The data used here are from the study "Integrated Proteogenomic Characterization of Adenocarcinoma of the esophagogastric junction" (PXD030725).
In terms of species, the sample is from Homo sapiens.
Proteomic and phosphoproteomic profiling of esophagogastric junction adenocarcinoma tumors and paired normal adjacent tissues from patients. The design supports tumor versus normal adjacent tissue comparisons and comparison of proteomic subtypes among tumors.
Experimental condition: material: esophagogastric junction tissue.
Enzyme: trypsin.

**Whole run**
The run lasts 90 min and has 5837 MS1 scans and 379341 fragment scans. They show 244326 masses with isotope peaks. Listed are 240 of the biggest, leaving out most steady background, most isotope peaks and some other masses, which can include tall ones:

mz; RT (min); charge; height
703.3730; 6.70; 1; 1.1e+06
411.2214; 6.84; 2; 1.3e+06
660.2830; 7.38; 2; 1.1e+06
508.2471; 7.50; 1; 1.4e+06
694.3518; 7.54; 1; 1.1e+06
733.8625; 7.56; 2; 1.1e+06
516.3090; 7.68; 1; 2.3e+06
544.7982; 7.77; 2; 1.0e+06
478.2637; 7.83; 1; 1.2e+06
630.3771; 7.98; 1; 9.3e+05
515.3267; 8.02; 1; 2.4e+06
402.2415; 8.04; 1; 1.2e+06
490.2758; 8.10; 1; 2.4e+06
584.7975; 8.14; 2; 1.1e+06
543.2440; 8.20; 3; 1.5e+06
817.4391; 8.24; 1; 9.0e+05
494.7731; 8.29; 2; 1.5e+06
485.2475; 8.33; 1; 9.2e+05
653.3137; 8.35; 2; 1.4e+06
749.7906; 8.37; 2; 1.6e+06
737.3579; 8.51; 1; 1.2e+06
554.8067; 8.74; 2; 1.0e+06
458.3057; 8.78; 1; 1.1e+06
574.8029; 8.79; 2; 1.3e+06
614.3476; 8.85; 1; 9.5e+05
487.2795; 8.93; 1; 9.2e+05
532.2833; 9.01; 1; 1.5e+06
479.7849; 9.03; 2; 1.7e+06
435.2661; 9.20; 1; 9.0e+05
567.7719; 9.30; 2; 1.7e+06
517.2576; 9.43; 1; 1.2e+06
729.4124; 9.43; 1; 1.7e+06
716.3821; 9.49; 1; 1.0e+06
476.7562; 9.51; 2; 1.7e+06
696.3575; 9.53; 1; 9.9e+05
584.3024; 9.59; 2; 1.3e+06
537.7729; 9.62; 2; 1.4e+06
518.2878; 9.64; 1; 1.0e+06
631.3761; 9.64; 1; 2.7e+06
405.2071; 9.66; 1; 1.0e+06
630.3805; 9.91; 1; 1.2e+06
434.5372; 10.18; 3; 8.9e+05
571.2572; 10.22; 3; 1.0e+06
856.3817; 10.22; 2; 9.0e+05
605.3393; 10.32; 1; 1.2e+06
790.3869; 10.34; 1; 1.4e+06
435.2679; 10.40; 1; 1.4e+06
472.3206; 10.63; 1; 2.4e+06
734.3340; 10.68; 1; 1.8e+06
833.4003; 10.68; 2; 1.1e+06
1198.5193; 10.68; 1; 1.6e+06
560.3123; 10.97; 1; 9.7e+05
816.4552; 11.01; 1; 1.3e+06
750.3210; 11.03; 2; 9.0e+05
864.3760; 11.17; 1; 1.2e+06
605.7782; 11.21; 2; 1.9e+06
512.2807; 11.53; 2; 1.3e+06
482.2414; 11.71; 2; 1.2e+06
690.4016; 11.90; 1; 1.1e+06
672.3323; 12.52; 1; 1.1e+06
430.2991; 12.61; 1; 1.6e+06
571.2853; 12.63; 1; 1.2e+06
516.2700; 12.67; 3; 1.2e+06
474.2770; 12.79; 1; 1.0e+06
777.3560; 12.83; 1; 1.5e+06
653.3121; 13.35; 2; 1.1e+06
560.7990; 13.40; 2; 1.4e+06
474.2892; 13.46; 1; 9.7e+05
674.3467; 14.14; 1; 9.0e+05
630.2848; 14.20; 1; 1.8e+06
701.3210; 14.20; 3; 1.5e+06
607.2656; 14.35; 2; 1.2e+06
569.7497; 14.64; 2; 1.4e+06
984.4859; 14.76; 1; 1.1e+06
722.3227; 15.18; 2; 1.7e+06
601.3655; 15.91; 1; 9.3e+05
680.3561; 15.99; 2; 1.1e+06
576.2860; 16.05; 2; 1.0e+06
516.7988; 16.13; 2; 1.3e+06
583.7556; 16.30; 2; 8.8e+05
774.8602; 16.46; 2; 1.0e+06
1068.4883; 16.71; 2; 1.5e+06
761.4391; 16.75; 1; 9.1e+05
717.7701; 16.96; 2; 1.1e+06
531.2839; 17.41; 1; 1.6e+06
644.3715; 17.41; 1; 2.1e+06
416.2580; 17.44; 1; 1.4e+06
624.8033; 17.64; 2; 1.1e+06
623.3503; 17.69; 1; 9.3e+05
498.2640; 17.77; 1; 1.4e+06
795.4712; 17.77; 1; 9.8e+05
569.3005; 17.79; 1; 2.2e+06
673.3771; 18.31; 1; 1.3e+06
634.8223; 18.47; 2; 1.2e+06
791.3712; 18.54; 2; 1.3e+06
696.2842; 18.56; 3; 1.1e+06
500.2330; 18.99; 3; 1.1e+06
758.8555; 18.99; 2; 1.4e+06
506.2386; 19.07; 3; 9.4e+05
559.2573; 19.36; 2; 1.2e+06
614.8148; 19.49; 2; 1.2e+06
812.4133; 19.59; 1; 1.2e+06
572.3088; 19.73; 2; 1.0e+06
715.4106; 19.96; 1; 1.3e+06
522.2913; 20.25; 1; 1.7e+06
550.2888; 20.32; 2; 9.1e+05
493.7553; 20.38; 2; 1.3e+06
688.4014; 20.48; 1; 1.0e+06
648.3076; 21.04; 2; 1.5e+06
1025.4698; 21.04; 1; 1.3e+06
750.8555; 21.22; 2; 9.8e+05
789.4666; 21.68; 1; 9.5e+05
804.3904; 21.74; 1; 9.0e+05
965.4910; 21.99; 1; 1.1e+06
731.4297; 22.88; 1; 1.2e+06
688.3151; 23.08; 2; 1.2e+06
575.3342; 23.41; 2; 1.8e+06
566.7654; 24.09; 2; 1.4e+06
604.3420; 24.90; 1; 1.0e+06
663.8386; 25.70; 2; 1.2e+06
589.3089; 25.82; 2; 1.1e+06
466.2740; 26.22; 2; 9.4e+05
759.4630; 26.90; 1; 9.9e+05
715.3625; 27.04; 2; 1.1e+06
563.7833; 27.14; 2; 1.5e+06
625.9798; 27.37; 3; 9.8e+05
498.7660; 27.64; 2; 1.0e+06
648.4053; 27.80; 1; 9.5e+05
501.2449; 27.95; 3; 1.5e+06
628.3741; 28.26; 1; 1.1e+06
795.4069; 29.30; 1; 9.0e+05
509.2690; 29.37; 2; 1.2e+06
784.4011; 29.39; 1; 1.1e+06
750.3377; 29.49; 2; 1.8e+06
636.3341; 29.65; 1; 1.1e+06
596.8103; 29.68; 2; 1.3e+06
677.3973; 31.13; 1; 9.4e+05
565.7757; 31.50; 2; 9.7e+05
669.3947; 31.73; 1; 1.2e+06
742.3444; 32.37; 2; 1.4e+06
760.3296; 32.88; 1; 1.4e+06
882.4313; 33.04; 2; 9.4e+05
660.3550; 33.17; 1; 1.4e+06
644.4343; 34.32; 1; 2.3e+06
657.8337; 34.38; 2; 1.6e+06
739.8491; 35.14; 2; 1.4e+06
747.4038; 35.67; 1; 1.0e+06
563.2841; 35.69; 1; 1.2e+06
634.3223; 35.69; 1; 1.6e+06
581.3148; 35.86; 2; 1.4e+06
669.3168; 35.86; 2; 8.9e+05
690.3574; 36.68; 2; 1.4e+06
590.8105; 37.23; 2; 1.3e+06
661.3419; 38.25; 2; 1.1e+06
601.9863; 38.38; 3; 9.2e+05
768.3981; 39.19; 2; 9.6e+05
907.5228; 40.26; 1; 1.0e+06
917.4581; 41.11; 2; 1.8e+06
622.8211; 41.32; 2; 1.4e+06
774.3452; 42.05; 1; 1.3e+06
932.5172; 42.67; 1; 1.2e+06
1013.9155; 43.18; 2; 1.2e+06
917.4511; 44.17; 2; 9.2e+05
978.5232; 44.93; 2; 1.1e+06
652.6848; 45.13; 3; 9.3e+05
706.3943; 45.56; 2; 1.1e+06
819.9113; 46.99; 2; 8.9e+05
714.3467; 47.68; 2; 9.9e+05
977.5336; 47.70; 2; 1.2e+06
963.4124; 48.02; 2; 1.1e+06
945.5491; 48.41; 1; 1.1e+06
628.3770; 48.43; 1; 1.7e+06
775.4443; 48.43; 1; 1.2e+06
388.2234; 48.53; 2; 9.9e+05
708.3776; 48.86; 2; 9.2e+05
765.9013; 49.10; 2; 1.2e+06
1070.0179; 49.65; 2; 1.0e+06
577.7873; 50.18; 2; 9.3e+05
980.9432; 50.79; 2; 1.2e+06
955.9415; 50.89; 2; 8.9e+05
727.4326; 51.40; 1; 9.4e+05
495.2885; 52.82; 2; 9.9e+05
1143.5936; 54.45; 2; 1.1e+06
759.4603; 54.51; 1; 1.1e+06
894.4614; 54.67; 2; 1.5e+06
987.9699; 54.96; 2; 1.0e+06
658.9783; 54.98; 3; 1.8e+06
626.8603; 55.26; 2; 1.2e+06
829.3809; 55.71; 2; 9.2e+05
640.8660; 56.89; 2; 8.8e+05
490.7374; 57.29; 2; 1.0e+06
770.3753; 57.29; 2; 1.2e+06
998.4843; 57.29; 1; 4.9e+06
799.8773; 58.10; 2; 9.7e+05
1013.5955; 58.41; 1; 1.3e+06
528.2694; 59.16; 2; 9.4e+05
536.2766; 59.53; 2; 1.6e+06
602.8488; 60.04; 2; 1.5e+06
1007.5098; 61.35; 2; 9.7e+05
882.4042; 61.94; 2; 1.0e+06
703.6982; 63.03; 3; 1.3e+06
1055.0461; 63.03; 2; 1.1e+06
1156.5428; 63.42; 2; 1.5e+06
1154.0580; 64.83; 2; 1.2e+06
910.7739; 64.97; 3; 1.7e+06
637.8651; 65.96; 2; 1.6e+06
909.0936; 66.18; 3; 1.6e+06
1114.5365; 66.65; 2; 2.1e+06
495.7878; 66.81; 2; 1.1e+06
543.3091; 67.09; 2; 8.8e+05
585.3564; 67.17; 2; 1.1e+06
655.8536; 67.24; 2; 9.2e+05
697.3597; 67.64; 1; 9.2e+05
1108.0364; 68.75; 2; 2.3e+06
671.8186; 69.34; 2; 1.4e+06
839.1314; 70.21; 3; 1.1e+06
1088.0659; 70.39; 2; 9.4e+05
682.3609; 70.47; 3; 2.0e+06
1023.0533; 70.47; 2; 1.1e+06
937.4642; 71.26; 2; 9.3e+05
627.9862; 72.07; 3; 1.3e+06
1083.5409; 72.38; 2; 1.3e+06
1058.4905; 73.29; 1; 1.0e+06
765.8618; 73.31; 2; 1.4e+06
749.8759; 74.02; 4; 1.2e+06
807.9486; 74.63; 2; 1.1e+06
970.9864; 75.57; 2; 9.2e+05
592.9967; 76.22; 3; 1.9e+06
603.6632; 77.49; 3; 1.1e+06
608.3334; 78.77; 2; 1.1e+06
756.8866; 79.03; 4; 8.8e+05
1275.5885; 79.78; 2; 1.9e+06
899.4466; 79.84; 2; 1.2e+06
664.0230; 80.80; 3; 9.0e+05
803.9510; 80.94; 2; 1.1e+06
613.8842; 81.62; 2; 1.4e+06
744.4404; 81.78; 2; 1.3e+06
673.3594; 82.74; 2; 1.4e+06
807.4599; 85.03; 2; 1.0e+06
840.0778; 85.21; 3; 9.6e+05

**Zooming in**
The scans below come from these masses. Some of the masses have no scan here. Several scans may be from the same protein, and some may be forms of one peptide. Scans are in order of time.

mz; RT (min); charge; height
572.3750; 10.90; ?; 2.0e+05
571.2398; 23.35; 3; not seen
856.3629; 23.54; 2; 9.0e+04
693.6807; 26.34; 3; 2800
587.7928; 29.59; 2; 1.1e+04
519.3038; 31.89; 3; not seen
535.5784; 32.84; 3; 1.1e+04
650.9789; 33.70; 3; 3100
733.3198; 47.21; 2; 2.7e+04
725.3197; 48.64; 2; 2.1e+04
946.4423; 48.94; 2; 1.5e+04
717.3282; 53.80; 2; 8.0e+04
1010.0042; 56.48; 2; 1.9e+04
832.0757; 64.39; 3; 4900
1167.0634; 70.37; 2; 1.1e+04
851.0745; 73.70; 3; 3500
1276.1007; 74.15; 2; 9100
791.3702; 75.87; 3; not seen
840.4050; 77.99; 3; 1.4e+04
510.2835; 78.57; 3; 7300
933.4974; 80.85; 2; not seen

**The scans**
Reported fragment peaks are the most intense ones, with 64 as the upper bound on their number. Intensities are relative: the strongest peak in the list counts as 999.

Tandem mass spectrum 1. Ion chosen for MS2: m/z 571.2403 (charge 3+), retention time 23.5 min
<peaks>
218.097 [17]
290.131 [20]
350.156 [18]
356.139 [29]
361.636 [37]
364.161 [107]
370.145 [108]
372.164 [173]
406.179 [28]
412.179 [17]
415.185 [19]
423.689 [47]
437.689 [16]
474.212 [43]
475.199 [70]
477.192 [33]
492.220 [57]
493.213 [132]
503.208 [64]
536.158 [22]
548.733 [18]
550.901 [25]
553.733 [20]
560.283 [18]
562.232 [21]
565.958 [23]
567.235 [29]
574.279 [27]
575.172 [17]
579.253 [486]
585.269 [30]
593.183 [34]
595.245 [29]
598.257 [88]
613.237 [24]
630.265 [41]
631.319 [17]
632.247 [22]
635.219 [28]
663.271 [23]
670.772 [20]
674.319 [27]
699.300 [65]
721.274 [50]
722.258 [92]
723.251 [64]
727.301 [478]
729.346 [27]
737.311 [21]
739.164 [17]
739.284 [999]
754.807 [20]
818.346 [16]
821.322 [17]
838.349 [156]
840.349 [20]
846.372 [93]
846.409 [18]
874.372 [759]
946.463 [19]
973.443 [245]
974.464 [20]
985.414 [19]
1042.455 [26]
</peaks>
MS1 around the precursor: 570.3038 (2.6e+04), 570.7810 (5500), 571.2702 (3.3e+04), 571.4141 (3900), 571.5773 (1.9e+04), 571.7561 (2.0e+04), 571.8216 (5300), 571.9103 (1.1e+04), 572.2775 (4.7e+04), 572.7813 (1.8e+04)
Peptide candidates:
#1 THMGGKPYTC(+57.02)SQC(+57.02)GK, probability 99%
Source protein: Zinc finger protein 615 (ZNF615, Q8N8J6)
Fragment annotation: y6+ at 739.284, y5+ at 579.253, b9+ at 973.443, y6++ at 370.145, y3+ at 364.161, y6-NH3+ at 722.258, y4-NH3+ at 475.199, y4+ at 492.220, y6-H2O+ at 721.274, y4-H2O+ at 474.212, y6-NH3++ at 361.636, int. C(+57.02)SQC(+57.02) at 536.158, y13++ at 737.311, y5-NH3+ at 562.232, b13++ at 754.807, y5++ at 290.131, y7+ at 840.349

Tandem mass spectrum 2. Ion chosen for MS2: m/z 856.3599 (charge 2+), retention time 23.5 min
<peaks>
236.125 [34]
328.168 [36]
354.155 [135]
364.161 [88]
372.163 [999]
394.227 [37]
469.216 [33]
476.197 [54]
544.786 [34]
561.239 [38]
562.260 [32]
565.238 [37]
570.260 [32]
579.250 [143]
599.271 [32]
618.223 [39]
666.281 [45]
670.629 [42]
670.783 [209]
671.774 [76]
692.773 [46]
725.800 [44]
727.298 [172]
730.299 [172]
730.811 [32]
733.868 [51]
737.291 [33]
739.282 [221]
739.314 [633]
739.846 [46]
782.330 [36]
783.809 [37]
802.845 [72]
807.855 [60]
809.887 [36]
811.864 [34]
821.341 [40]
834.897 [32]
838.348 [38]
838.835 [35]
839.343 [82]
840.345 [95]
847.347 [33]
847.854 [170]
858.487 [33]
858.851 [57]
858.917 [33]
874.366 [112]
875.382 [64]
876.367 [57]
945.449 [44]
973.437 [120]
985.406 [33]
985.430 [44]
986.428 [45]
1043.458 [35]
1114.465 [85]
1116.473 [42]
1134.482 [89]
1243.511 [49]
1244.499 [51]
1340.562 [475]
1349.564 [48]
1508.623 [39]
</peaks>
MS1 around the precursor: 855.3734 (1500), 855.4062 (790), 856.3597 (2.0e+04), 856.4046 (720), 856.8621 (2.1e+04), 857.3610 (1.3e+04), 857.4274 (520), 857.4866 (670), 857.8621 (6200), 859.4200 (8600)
Same neutral mass as scan 1, at another charge and at about the same time. Recurring here: scan 1's b9+, y3+, y5+, y6+ and y7+.
Peptide candidates:
#1 THMGGKPYTC(+57.02)SQC(+57.02)GK, probability 90%
Source protein: Zinc finger protein 615 (ZNF615, Q8N8J6)
Fragment annotation: y6+ at 739.282, p-NH3++ at 847.854, y5+ at 579.250, b9+ at 973.437, y7+ at 840.345, y3+ at 364.161, b12-NH3++ at 666.281, a9+ at 945.449, b10-NH3+ at 1116.473, b13+ at 1508.623, y5-H2O+ at 561.239, y8-H2O+ at 985.406, p-H2O++ at 847.347

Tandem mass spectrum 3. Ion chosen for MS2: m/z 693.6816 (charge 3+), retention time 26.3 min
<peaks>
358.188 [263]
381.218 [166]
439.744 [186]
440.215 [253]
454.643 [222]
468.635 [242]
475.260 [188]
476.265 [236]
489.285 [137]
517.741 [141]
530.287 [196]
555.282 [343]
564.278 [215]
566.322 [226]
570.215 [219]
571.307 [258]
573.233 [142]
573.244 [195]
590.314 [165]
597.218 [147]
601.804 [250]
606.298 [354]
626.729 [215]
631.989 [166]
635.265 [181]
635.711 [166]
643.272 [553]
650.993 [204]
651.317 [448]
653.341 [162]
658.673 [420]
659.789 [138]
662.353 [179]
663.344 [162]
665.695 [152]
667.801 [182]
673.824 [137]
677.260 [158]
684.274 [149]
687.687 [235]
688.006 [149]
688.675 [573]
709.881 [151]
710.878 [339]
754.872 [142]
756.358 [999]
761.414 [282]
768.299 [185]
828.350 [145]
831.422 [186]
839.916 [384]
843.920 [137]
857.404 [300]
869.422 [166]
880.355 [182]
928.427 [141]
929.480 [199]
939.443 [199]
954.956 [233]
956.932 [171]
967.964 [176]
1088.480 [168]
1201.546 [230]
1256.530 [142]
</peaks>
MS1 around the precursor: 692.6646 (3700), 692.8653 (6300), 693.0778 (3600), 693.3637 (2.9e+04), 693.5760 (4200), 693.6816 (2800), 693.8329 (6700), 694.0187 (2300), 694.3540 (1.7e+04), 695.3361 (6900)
Peptide candidates:
#1 KGNTGIIHGAC(+57.02)LTLTDHDR, probability 90%
Source protein: Trafficking protein particle complex subunit 8 (TRAPPC8, Q9Y2L5)
Fragment annotation: y6+ at 756.358, y5+ at 643.272, y15++ at 839.916, b11++ at 555.282, y7+ at 857.404, b6+ at 571.307, b5-H2O+ at 440.215, p-H2O+++ at 687.687, y10+ at 1201.546, b10++ at 475.260, b9++ at 439.744, y15-NH3++ at 831.422, b13++ at 662.353, b13-H2O++ at 653.341, b14-H2O++ at 709.881, p-NH3+++ at 688.006, y13++ at 754.872

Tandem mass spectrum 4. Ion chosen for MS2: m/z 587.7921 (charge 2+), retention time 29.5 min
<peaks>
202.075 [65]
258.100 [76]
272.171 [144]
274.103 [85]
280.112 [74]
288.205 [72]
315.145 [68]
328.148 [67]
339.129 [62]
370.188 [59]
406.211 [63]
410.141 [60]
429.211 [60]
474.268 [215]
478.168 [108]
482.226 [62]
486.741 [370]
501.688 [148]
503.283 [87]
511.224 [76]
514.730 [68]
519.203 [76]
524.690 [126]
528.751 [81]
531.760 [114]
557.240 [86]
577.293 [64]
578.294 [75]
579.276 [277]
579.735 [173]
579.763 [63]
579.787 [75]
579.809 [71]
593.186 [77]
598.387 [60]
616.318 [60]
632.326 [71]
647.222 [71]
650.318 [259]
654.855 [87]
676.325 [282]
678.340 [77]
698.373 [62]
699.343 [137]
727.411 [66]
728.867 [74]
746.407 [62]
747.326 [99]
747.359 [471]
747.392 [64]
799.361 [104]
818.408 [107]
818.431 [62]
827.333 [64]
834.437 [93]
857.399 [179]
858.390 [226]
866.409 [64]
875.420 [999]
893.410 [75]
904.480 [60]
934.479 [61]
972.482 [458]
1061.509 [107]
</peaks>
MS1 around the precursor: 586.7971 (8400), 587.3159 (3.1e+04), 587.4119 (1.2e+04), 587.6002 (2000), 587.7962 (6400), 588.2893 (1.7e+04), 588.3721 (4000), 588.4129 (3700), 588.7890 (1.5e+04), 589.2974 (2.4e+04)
Peptide candidates:
#1 IWQASN(+0.98)GELR, probability 98%
Source protein: Proteasomal ATPase-associated factor 1 (PAAF1, Q9BRP4)
Fragment annotation: y8+ at 875.420, y7+ at 747.359, y6+ at 676.325, p-NH3++ at 579.276, y8-NH3+ at 858.390, y4+ at 474.268, y8-H2O+ at 857.399, a2+ at 272.171, y9+ at 1061.509, int. ASN(+0.98) at 274.103, y2+ at 288.205, y8-H2O++ at 429.211

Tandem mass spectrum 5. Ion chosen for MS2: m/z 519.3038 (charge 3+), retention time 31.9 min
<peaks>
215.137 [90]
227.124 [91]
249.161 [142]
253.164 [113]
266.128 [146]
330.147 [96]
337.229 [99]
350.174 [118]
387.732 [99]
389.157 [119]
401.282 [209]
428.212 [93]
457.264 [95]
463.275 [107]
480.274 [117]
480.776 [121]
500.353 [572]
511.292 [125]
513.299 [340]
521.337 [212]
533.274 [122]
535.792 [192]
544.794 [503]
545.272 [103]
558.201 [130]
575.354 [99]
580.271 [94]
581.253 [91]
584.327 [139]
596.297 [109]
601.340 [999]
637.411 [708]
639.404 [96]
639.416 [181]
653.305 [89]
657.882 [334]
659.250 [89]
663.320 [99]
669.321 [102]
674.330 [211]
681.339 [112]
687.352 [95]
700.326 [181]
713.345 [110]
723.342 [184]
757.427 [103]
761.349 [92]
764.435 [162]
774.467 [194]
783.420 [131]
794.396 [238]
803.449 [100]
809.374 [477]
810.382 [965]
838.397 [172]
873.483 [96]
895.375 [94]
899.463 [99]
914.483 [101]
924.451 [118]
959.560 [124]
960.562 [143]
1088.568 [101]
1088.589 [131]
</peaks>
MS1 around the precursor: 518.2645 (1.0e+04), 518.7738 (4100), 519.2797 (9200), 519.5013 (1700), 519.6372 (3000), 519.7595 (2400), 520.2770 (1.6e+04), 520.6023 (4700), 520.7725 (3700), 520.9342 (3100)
Peptide candidates:
#1 QLILEGQHHVILR, probability 99%
Source protein: Trafficking protein particle complex subunit 8 (TRAPPC8, Q9Y2L5)
Fragment annotation: y10++ at 601.340, y5+ at 637.411, y4+ at 500.353, y9++ at 544.794, p-H2O+++ at 513.299, y11++ at 657.882, y3+ at 401.282, y6+ at 774.467, y9-H2O++ at 535.792, y9+ at 1088.589, y8++ iso1 at 480.776, y8++ at 480.274, y6++ at 387.732, int. LEGQ at 428.212

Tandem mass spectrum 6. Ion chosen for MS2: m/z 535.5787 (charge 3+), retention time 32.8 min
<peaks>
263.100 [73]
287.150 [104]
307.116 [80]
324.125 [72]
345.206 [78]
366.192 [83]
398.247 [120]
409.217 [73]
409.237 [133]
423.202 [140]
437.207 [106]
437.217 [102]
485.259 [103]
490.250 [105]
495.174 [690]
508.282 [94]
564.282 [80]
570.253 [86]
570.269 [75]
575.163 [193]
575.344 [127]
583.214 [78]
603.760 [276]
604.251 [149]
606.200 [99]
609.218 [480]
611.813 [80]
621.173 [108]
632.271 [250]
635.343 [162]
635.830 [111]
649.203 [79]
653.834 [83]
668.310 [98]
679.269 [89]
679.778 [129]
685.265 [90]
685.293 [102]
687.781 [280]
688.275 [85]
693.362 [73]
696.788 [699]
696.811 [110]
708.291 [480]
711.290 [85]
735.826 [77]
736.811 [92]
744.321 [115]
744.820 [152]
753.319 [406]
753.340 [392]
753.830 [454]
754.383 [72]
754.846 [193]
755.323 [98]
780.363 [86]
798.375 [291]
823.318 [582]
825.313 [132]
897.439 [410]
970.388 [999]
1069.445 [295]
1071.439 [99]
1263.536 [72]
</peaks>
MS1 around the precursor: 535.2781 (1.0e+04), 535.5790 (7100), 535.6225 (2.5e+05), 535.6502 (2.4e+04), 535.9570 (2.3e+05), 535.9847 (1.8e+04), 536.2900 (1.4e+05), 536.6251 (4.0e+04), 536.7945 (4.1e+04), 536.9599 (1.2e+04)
Peptide candidates:
#1 VLEGHVFDVNC(+57.02)C(+57.02)R, probability 99%
Source protein: Proteasomal ATPase-associated factor 1 (PAAF1, Q9BRP4)
Fragment annotation: y7+ at 970.388, y11++ at 696.788, y3+ at 495.174, y6+ at 823.318, y4+ at 609.218, y5+ at 708.291, b8+ at 897.439, y12++ at 753.340, y8+ at 1069.445, y11-H2O++ at 687.781, y9++ at 603.760, y10++ at 632.271, b6+ at 635.343, y12-NH3++ at 744.820, y12-H2O++ at 744.321, int. LEGH at 437.217, y11-NH3++ at 688.275, y10+ at 1263.536

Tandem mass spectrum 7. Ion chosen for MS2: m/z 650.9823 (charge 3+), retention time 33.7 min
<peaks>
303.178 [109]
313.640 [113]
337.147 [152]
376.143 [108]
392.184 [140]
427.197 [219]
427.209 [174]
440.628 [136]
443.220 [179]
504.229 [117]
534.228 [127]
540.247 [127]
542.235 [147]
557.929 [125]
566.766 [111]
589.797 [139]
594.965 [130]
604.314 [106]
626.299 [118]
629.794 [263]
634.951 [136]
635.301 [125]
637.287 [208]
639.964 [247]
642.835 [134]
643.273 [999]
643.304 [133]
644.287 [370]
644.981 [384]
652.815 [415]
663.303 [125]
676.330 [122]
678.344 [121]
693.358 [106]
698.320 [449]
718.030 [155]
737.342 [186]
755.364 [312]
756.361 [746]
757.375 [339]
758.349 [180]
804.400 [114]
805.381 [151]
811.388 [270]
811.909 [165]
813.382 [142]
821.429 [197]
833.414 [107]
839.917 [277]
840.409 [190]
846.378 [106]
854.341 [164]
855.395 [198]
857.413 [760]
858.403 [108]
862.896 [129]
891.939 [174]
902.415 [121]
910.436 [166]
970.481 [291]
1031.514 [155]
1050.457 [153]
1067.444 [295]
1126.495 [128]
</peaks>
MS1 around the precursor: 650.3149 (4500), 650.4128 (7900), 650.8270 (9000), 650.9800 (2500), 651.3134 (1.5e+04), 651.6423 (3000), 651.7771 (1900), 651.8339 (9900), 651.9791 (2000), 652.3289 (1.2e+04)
Relative to scan 3, the neutral mass is about 128.10 Da lighter. Shared peaks include scan 3's y5+, y6+, y7+ and y15++. Shifted by that mass: that scan's b6+ to 443.220 (b5+ here).
Peptide candidates:
#1 GNTGIIHGAC(+57.02)LTLTDHDR, probability 99%
Source protein: Trafficking protein particle complex subunit 8 (TRAPPC8, Q9Y2L5)
Fragment annotation: y5+ at 643.273, y7+ at 857.413, y6+ at 756.361, y12++ at 698.320, p-H2O+++ at 644.981, y8+ at 970.481, y15++ at 839.917, y11++ at 629.794, b9+ at 821.429, b5+ at 443.220, y3+ at 427.209, y4+ at 542.235, b7-NH3+ at 676.330, b9-NH3+ at 804.400, b7+ at 693.358

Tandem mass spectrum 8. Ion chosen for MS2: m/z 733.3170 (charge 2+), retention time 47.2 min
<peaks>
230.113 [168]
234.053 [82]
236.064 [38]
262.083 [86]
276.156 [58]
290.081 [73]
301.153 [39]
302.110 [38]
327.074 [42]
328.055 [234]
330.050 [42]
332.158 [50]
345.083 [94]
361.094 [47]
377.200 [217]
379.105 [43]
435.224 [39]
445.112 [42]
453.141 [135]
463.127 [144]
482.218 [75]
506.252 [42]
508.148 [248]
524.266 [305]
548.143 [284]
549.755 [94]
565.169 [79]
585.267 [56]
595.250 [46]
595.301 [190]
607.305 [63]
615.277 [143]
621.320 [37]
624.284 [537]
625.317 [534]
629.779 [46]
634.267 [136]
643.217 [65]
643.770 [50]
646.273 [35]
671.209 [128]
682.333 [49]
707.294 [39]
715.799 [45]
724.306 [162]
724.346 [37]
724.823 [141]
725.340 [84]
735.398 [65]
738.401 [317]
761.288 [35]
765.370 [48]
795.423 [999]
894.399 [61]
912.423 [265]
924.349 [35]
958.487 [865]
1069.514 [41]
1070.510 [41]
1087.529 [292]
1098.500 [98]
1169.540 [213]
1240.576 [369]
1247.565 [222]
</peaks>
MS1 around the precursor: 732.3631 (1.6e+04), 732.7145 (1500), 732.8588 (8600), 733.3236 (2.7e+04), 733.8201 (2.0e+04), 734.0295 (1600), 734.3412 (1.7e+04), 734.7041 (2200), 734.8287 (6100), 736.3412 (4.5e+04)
Peptide candidates:
#1 W(+31.99)C(+57.02)EYGLTFTEK, probability 90%
Source protein: Non-selective voltage-gated ion channel VDAC2 (VDAC2, P45880)
Fragment annotation: y7+ at 795.423, y8+ at 958.487, y10++ at 624.284, y5+ at 625.317, y6+ at 738.401, y4+ at 524.266, y9+ at 1087.529, b3+ at 508.148, y10+ at 1247.565, y3+ at 377.200, p-H2O++ at 724.306, y10-H2O++ at 615.277, int. C(+57.02)EY at 453.141, b4+ at 671.209, int. C(+57.02)E-CO at 262.083, int. C(+57.02)E at 290.081, a4+ at 643.217, y5-H2O+ at 607.305, y2+ at 276.156, b2-H2O+ at 361.094, b2+ at 379.105, y9-NH3+ at 1070.510, y9-H2O+ at 1069.514, int. YGLT at 435.224, b7-H2O+ at 924.349

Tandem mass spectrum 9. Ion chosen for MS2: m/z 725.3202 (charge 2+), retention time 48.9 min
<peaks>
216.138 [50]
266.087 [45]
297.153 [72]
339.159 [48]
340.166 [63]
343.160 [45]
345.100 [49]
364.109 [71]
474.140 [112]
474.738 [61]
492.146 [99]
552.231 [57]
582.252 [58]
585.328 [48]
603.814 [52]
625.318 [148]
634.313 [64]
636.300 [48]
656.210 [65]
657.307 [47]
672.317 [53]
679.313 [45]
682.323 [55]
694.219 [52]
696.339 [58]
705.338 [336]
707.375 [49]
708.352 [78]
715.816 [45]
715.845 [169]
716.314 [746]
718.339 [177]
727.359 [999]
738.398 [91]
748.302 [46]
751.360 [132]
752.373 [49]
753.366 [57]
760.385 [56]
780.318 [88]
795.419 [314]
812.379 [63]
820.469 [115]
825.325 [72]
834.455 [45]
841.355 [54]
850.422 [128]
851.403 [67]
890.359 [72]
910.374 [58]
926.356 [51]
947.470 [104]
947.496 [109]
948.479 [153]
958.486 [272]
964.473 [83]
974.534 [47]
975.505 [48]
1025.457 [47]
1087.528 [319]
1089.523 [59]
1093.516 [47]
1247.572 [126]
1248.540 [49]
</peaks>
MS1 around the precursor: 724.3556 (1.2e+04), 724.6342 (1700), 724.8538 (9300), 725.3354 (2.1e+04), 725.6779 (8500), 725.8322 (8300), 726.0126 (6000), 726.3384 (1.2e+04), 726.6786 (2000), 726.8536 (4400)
Compared with scan 8, the neutral mass is about 15.99 Da lighter. Shared peaks include that scan's y5+, y6+, y7+, y8+, y9+ and y10+. Moved by the same mass: scan 8's b3+ to 492.146.
Peptide candidates:
#1 W(+15.99)C(+57.02)EYGLTFTEK, probability 90%
Source protein: Non-selective voltage-gated ion channel VDAC2 (VDAC2, P45880)
Fragment annotation: p-H2O++ at 716.314, y9+ at 1087.528, y7+ at 795.419, y8+ at 958.486, y5+ at 625.318, y10+ at 1247.572, b3-H2O+ at 474.140, b3+ at 492.146, y6+ at 738.398, b6+ at 825.325, b5-H2O+ at 694.219, b7+ at 926.356, b2-H2O+ at 345.100

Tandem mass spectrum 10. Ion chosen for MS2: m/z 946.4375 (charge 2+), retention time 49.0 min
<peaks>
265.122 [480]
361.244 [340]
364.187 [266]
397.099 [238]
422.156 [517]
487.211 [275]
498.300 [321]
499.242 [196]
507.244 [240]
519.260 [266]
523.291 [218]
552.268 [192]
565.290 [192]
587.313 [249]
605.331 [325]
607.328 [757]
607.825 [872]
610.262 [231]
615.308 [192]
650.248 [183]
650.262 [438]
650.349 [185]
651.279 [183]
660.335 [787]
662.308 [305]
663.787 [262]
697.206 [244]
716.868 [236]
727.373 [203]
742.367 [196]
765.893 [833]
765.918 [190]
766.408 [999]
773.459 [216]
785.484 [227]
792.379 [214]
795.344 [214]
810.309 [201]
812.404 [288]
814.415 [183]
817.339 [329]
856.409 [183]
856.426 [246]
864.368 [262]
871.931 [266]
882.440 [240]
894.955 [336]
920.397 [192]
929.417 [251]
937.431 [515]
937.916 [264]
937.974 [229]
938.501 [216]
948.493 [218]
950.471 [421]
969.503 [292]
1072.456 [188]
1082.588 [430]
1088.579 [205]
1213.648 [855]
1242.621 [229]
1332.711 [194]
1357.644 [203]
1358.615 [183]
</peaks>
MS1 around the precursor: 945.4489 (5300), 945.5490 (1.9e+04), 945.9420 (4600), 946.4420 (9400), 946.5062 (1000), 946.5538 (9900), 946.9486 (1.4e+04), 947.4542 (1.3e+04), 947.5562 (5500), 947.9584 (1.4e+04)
Peptide candidates:
#1 YEEIDC(+57.02)LINDEHTIK, probability 99%
Source protein: D-glucuronyl C5-epimerase (GLCE, O94923)
Fragment annotation: b3+ at 422.156, p-H2O++ at 937.431, a2+ at 265.122, b5+ at 650.262, y9+ at 1082.588, y3+ at 361.244, y4+ at 498.300, y8+ at 969.503, p-NH3++ at 937.916, b14-H2O++ at 864.368, y10+ at 1242.621, y11+ at 1357.644, b6+ at 810.309, y6+ at 742.367, y7+ at 856.409

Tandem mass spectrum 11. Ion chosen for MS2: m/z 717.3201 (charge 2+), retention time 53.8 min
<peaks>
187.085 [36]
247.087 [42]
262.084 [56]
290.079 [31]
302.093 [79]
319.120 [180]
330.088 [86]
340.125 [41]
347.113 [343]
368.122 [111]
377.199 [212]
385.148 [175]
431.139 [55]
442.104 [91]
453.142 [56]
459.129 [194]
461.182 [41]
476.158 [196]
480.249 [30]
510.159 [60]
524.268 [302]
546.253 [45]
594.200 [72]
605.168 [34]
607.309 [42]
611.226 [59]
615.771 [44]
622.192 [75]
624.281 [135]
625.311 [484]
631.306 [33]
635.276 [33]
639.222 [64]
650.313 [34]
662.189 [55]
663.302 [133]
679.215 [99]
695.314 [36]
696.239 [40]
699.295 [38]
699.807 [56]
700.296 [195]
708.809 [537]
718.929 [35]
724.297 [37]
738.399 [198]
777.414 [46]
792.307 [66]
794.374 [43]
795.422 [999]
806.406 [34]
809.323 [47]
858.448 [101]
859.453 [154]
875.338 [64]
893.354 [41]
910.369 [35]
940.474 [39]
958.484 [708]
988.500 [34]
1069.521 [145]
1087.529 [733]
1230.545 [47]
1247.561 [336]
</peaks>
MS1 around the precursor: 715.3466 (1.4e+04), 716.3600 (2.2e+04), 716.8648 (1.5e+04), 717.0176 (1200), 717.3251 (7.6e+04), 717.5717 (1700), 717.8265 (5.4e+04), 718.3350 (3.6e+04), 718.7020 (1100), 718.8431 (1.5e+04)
Compared with scan 9, this peptide measures about 16.00 Da lighter. Recurring here: that scan's y5+, y6+, y7+, y8+, y9+ and y10+. Moved by the same mass: that scan's b3+ to 476.158, b6+ to 809.323, b7+ to 910.369.
Peptide candidates:
#1 WC(+57.02)EYGLTFTEK, probability 99%
Source protein: Non-selective voltage-gated ion channel VDAC2 (VDAC2, P45880)
Fragment annotation: y7+ at 795.422, y9+ at 1087.529, y8+ at 958.484, p-NH3++ at 708.809, y5+ at 625.311, b2+ at 347.113, y10+ at 1247.561, y4+ at 524.268, y3+ at 377.199, y6+ at 738.399, b3+ at 476.158, a2+ at 319.120, y9-H2O+ at 1069.521, y10++ at 624.281, b4+ at 639.222, int. C(+57.02)EYG at 510.159, a4+ at 611.226, int. C(+57.02)E-CO at 262.084, int. C(+57.02)EY at 453.142, b6+ at 809.323, y10-NH3+ at 1230.545, y7-H2O+ at 777.414, y10-NH3++ at 615.771, y5-H2O+ at 607.309, b5+ at 696.239, y8-H2O+ at 940.474, b7+ at 910.369, int. C(+57.02)E at 290.079

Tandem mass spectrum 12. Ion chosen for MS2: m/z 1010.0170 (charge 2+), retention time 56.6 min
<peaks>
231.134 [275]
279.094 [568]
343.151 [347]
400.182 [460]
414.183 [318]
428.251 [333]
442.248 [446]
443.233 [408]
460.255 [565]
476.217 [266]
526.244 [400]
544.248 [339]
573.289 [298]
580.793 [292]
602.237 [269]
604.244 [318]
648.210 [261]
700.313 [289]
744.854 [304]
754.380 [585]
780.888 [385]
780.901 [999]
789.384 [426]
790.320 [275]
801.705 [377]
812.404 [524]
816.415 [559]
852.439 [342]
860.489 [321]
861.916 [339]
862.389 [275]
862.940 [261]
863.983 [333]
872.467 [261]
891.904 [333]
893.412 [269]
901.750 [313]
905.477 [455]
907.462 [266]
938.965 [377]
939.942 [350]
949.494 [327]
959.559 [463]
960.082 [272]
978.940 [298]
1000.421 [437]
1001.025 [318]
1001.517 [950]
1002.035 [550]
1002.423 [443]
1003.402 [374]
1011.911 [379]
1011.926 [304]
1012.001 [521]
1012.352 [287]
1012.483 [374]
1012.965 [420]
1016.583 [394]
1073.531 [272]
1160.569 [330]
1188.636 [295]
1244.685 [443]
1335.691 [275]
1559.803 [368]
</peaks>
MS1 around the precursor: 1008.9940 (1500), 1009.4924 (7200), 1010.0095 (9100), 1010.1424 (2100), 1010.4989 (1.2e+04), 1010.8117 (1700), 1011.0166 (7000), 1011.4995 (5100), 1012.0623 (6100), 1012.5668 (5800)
Peptide candidates:
#1 QFIAPETSEGVSLQLGNTK, probability 90%
Source protein: D-glucuronyl C5-epimerase (GLCE, O94923)
Fragment annotation: p-NH3++ at 1001.517, b4+ at 460.255, y9+ at 959.559, b4-H2O+ at 442.248, b4-NH3+ at 443.233, y10+ at 1016.583, y15+ at 1559.803, y8+ at 860.489, p-H2O++ at 1001.025, y2-NH3+ at 231.134, y17++ at 872.467

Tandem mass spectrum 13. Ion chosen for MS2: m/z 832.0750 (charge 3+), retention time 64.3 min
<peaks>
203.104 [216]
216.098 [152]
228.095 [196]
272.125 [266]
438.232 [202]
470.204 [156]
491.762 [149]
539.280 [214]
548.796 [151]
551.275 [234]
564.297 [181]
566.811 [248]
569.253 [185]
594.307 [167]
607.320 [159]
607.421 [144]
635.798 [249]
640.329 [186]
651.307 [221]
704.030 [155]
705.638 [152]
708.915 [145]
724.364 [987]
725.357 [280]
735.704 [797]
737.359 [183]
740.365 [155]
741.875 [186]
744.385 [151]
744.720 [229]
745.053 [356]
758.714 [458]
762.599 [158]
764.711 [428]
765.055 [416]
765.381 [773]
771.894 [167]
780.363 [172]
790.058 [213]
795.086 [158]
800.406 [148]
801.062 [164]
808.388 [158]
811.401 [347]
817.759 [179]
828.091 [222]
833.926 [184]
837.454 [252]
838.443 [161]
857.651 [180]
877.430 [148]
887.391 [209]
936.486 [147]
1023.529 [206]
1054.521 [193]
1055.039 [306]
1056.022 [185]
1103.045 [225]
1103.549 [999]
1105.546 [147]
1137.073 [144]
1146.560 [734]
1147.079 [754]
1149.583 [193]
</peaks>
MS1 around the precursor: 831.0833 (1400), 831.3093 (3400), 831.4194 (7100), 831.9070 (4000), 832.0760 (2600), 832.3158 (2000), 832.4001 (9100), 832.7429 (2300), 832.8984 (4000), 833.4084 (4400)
Peptide candidates:
#1 TTSPEALEIHGSFTWLGQTQYK, probability 90%
Source protein: Trafficking protein particle complex subunit 8 (TRAPPC8, Q9Y2L5)
Fragment annotation: y6+ at 724.364, y19+++ at 735.704, y20++ at 1146.560, y20+++ at 764.711, b3-H2O+ at 272.125, y7+ at 837.454, y19++ at 1103.045, b2+ at 203.104, y4+ at 539.280, y8+ at 1023.529, y3+ at 438.232, y18++ at 1054.521, b6-H2O+ at 569.253

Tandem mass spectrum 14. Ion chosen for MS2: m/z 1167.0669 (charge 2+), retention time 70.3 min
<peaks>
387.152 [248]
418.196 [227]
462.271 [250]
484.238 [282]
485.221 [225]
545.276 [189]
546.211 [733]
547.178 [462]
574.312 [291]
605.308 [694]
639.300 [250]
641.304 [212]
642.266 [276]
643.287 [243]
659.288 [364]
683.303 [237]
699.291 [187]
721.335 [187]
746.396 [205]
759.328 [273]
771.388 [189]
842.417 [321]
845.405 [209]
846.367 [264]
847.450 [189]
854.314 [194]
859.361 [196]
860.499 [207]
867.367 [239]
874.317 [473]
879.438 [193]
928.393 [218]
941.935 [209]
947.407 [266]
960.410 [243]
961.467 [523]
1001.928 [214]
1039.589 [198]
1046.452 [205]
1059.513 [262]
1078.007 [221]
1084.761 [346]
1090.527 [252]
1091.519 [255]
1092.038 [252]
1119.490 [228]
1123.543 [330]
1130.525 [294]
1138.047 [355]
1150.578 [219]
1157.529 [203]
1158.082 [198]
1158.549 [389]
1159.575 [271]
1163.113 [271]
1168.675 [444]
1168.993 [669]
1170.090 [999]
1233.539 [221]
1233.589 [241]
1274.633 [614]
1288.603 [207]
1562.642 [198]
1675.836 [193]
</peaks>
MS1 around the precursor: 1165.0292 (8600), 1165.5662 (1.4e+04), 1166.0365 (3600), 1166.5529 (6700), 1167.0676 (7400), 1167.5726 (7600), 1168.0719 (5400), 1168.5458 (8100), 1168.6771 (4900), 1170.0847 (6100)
Peptide candidates:
#1 NTDNTLGTEIAIEDQIC(+57.02)QGLK, probability 90%
Source protein: Non-selective voltage-gated ion channel VDAC2 (VDAC2, P45880)
Fragment annotation: b5+ at 546.211, y5+ at 605.308, y11+ at 1274.633, y8+ at 961.467, p-NH3++ at 1158.549, b6+ at 659.288, b11+ at 1130.525, b6-NH3+ at 642.266, b10+ at 1059.513, y9+ at 1090.527, b9-H2O+ at 928.393, p-H2O++ at 1158.082, b7-NH3+ at 699.291

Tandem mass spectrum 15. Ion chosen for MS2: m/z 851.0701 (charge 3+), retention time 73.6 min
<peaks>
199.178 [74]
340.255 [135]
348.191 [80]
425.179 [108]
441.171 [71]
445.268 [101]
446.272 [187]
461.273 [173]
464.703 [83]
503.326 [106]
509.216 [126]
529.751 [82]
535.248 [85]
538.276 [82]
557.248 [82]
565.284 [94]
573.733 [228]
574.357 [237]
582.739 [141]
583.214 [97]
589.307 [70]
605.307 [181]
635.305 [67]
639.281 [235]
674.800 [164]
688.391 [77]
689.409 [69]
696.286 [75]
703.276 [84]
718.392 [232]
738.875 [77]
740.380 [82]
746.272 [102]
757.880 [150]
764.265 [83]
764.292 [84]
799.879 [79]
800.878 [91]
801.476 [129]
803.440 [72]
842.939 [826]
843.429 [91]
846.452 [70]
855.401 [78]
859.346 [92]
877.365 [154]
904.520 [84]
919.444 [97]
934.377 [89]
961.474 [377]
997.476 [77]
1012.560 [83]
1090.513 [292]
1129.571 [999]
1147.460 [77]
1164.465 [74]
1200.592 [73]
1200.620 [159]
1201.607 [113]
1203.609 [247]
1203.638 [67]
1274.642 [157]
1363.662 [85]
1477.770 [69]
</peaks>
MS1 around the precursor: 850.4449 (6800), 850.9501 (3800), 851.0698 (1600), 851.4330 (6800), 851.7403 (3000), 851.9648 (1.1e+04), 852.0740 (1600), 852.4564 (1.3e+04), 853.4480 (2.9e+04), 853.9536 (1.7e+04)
Relative to scan 14, the neutral mass is about 218.07 Da heavier. Recurring here: that scan's y5+, y8+, y9+ and y11+. Shifted by that mass: that scan's b5+ to 764.292 (b6+ here), b6+ to 877.365 (b7+ here).
Peptide candidates:
#1 W(+31.99)NTDNTLGTEIAIEDQIC(+57.02)QGLK, probability 80%
Source protein: Non-selective voltage-gated ion channel VDAC2 (VDAC2, P45880), if the peptide is right
Fragment annotation: y8+ at 961.474, y9+ at 1090.513, y10+ at 1203.609, y6+ at 718.392, y5+ at 605.307, y11+ at 1274.642, b7+ at 877.365, b6-H2O+ at 746.272, b7-H2O+ at 859.346, b8+ at 934.377, b6+ at 764.292, b10-NH3+ at 1147.460, b10+ at 1164.465, y7+ at 846.452

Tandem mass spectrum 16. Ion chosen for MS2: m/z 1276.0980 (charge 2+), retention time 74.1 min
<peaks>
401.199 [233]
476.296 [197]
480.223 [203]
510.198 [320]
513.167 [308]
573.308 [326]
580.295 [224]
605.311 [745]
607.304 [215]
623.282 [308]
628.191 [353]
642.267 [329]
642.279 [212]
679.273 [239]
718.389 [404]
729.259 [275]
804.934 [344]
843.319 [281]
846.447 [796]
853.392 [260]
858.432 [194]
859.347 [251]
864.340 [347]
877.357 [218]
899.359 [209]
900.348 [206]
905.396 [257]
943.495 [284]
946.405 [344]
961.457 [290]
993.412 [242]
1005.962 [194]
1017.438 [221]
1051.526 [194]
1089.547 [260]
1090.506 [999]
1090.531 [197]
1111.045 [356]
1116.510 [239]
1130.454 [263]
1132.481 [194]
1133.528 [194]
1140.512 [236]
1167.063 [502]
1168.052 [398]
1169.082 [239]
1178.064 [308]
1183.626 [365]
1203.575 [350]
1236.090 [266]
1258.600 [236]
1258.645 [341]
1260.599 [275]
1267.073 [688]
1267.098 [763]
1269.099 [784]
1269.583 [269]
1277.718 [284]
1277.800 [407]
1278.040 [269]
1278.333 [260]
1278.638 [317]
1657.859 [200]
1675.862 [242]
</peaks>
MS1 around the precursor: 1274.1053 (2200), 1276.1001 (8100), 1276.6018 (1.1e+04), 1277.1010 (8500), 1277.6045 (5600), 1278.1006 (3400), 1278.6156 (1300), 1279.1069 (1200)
Peptide candidates:
#1 W(+31.99)NTDNTLGTEIAIEDQIC(+57.02)QGLK, probability 35%
Source protein: Non-selective voltage-gated ion channel VDAC2 (VDAC2, P45880), if the peptide is right
Fragment annotation: y7+ at 846.447, p-H2O++ at 1267.098, y5+ at 605.311, y21++ at 1167.063, y6+ at 718.389, b7-H2O+ at 859.347, b9-H2O+ at 1017.438, b7+ at 877.357, y9+ at 1090.531

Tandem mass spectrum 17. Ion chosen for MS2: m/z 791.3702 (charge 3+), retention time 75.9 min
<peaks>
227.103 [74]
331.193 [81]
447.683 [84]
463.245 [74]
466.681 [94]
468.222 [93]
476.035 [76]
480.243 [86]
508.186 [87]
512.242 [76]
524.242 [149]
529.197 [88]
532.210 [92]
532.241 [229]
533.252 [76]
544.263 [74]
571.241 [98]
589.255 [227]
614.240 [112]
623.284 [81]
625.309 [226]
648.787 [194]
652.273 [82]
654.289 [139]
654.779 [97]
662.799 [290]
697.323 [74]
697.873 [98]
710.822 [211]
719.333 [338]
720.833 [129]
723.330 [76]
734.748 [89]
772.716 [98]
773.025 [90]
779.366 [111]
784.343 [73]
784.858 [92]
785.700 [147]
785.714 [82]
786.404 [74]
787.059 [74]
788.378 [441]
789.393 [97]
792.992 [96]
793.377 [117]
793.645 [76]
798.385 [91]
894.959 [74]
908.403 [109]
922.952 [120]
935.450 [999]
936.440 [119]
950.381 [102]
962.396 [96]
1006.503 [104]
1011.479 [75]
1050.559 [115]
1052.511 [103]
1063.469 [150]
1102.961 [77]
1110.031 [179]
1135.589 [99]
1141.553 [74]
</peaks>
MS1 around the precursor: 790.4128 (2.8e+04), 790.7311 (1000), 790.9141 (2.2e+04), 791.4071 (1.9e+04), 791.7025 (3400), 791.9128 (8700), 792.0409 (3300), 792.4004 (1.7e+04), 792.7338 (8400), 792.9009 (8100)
Peptide candidates:
#1 GPDEEGVHEINFLFYYESVK, probability 90%
Source protein: Trafficking protein particle complex subunit 8 (TRAPPC8, Q9Y2L5)
Fragment annotation: y7+ at 935.450, y6+ at 788.378, b13++ at 719.333, b12++ at 662.799, b10++ at 532.241, b11++ at 589.255, y5+ at 625.309, b13-NH3++ at 710.822, b10+ at 1063.469, p-NH3+++ at 785.700, b12-NH3++ at 654.289, y15++ at 922.952, b9+ at 950.381, y7++ at 468.222, b14-NH3++ at 784.343

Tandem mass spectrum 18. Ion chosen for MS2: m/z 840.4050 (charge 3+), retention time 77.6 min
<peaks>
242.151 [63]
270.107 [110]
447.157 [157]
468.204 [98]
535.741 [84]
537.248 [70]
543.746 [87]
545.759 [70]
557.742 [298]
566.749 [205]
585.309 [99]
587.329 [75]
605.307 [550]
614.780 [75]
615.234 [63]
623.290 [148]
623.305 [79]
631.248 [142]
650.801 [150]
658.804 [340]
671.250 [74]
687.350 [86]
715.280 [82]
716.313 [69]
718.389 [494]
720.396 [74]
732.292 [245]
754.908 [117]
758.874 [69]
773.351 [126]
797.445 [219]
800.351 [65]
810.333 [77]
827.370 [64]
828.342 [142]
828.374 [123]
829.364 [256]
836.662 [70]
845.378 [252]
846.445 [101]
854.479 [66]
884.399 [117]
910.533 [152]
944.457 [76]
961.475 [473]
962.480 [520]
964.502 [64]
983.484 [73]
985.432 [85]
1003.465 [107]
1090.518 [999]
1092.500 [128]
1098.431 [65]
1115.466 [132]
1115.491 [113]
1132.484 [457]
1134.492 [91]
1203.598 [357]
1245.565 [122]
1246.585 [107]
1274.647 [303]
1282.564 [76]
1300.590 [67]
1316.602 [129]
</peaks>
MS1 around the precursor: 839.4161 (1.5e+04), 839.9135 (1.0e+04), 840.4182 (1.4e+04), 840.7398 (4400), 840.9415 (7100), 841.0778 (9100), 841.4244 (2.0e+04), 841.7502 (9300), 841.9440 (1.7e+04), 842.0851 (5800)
Relative to scan 14, this peptide measures about 186.07 Da heavier. The peaks in common include that scan's y5+, y8+, y9+ and y11+. Shifted by that mass: scan 14's b5+ to 732.292 (b6+ here), b6+ to 845.378 (b7+ here), b10+ to 1245.565 (b11+ here), b11+ to 1316.602 (b12+ here).
Peptide candidates:
#1 WNTDNTLGTEIAIEDQIC(+57.02)QGLK, probability 99%
Source protein: Non-selective voltage-gated ion channel VDAC2 (VDAC2, P45880)
Fragment annotation: y9+ at 1090.518, y5+ at 605.307, y8+ iso1 at 962.480, y6+ at 718.389, y8+ at 961.475, b10+ at 1132.484, y10+ at 1203.598, y11+ at 1274.647, b7+ at 845.378, b6+ at 732.292, b5+ at 631.248, b7-NH3+ at 828.342, b10-NH3+ at 1115.466, b12+ at 1316.602, b11+ at 1245.565, b8-H2O+ at 884.399, y7+ at 846.445, b9-H2O+ at 985.432, y8-NH3+ at 944.457, y9-NH3++ at 537.248, y9++ at 545.759, y13++ at 758.874, b7-H2O+ at 827.370, int. QI at 242.151

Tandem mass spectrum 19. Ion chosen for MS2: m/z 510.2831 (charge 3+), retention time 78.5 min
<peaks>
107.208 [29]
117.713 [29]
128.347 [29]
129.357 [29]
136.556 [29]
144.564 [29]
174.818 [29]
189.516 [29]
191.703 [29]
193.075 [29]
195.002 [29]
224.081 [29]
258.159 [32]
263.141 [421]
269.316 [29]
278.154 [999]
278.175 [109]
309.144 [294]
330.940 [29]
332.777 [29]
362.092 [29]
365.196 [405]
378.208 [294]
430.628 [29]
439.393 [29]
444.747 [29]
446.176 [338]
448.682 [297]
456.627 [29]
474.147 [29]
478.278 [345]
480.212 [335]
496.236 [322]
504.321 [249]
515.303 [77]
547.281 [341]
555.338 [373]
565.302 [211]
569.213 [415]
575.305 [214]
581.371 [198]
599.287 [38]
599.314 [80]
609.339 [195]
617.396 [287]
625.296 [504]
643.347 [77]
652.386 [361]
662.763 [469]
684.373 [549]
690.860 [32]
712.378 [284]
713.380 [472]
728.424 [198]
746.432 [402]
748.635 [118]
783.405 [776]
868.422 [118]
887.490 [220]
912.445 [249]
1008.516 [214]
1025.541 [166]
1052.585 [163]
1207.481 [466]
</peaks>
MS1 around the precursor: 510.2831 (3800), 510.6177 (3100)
Peptide candidates:
#1 LNHLSFAELLKPF, probability 99%
Source protein: Trafficking protein particle complex subunit 8 (TRAPPC8, Q9Y2L5)
Fragment annotation: b7+ at 783.405, y2+ at 263.141, b3+ at 365.196, y6+ at 746.432, b4+ at 478.278, y5+ at 617.396, b6+ at 712.378, y4+ at 504.321, b8+ at 912.445, b9-NH3+ at 1008.516, b5+ at 565.302, y6-H2O+ at 728.424, b9+ at 1025.541

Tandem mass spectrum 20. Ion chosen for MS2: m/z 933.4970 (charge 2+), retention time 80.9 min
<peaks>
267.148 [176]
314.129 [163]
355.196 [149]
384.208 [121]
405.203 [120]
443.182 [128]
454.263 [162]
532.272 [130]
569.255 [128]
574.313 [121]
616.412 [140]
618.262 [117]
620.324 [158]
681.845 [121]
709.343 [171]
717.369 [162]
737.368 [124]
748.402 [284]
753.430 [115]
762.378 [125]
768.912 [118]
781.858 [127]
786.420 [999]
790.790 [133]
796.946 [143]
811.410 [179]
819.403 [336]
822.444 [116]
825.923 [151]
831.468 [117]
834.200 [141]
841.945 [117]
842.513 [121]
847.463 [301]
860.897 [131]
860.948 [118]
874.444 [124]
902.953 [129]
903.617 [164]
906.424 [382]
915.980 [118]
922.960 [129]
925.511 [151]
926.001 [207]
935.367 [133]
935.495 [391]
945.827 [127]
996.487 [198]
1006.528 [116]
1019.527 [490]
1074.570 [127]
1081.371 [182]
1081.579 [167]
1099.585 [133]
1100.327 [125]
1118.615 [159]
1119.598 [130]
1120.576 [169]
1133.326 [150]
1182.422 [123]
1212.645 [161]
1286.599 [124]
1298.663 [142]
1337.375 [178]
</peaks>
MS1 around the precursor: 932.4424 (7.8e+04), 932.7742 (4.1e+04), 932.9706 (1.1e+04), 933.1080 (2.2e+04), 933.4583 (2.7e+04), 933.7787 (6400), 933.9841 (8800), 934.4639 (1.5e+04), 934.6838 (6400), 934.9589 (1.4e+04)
Peptide candidates:
#1 FFPSGLVVLSGGMDAQLK, probability 90%
Source protein: Proteasomal ATPase-associated factor 1 (PAAF1, Q9BRP4)
Fragment annotation: y16++ at 786.420, y10+ at 1019.527, y9+ at 906.424, y8+ at 819.403, b8+ at 847.463, b7+ at 748.402, a2+ at 267.148, int. PSGLV at 454.263, int. PSGL at 355.196, y7+ at 762.378, y5+ at 574.313

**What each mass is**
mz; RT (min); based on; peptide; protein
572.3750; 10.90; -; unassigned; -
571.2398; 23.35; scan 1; THMGGKPYTC(+57.02)SQC(+57.02)GK; ZNF615
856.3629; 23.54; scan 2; THMGGKPYTC(+57.02)SQC(+57.02)GK; ZNF615
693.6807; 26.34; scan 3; KGNTGIIHGAC(+57.02)LTLTDHDR; TRAPPC8
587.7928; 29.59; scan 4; IWQASN(+0.98)GELR; PAAF1
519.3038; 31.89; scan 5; QLILEGQHHVILR; TRAPPC8
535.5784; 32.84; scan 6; VLEGHVFDVNC(+57.02)C(+57.02)R; PAAF1
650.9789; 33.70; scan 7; GNTGIIHGAC(+57.02)LTLTDHDR; TRAPPC8
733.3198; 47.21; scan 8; W(+31.99)C(+57.02)EYGLTFTEK; VDAC2
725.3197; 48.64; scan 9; W(+15.99)C(+57.02)EYGLTFTEK; VDAC2
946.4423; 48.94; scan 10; YEEIDC(+57.02)LINDEHTIK; GLCE
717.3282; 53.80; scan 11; WC(+57.02)EYGLTFTEK; VDAC2
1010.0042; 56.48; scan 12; QFIAPETSEGVSLQLGNTK; GLCE
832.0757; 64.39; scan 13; TTSPEALEIHGSFTWLGQTQYK; TRAPPC8
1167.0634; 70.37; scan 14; NTDNTLGTEIAIEDQIC(+57.02)QGLK; VDAC2
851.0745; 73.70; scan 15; W(+31.99)NTDNTLGTEIAIEDQIC(+57.02)QGLK (uncertain); VDAC2, if the peptide is right
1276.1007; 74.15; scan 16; W(+31.99)NTDNTLGTEIAIEDQIC(+57.02)QGLK (only a guess); VDAC2, if the peptide is right
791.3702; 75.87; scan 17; GPDEEGVHEINFLFYYESVK; TRAPPC8
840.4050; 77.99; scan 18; WNTDNTLGTEIAIEDQIC(+57.02)QGLK; VDAC2
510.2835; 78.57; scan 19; LNHLSFAELLKPF; TRAPPC8
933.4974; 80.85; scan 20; FFPSGLVVLSGGMDAQLK; PAAF1

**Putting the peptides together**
- Scans 3, 5, 7, 13, 17 and 19: 6 peptides of Trafficking protein particle complex subunit 8 (TRAPPC8, Q9Y2L5). These scans cover residues 34-46, 329-347, 1038-1057, 1254-1266 and 1356-1377 of its 1435 residues.
- Scans 4, 6 and 20: 3 peptides of Proteasomal ATPase-associated factor 1 (PAAF1, Q9BRP4). These scans cover residues 118-127 and 129-159 of its 392 residues.
- Scans 8, 9, 11, 14 and 18: 3 peptides of Non-selective voltage-gated ion channel VDAC2 (VDAC2, P45880). These scans cover residues 75-107 of its 294 residues. Scans 15 and 16 may belong here too.
- Scans 10 and 12: 2 peptides of D-glucuronyl C5-epimerase (GLCE, O94923). These scans cover residues 104-118 and 272-290 of its 617 residues.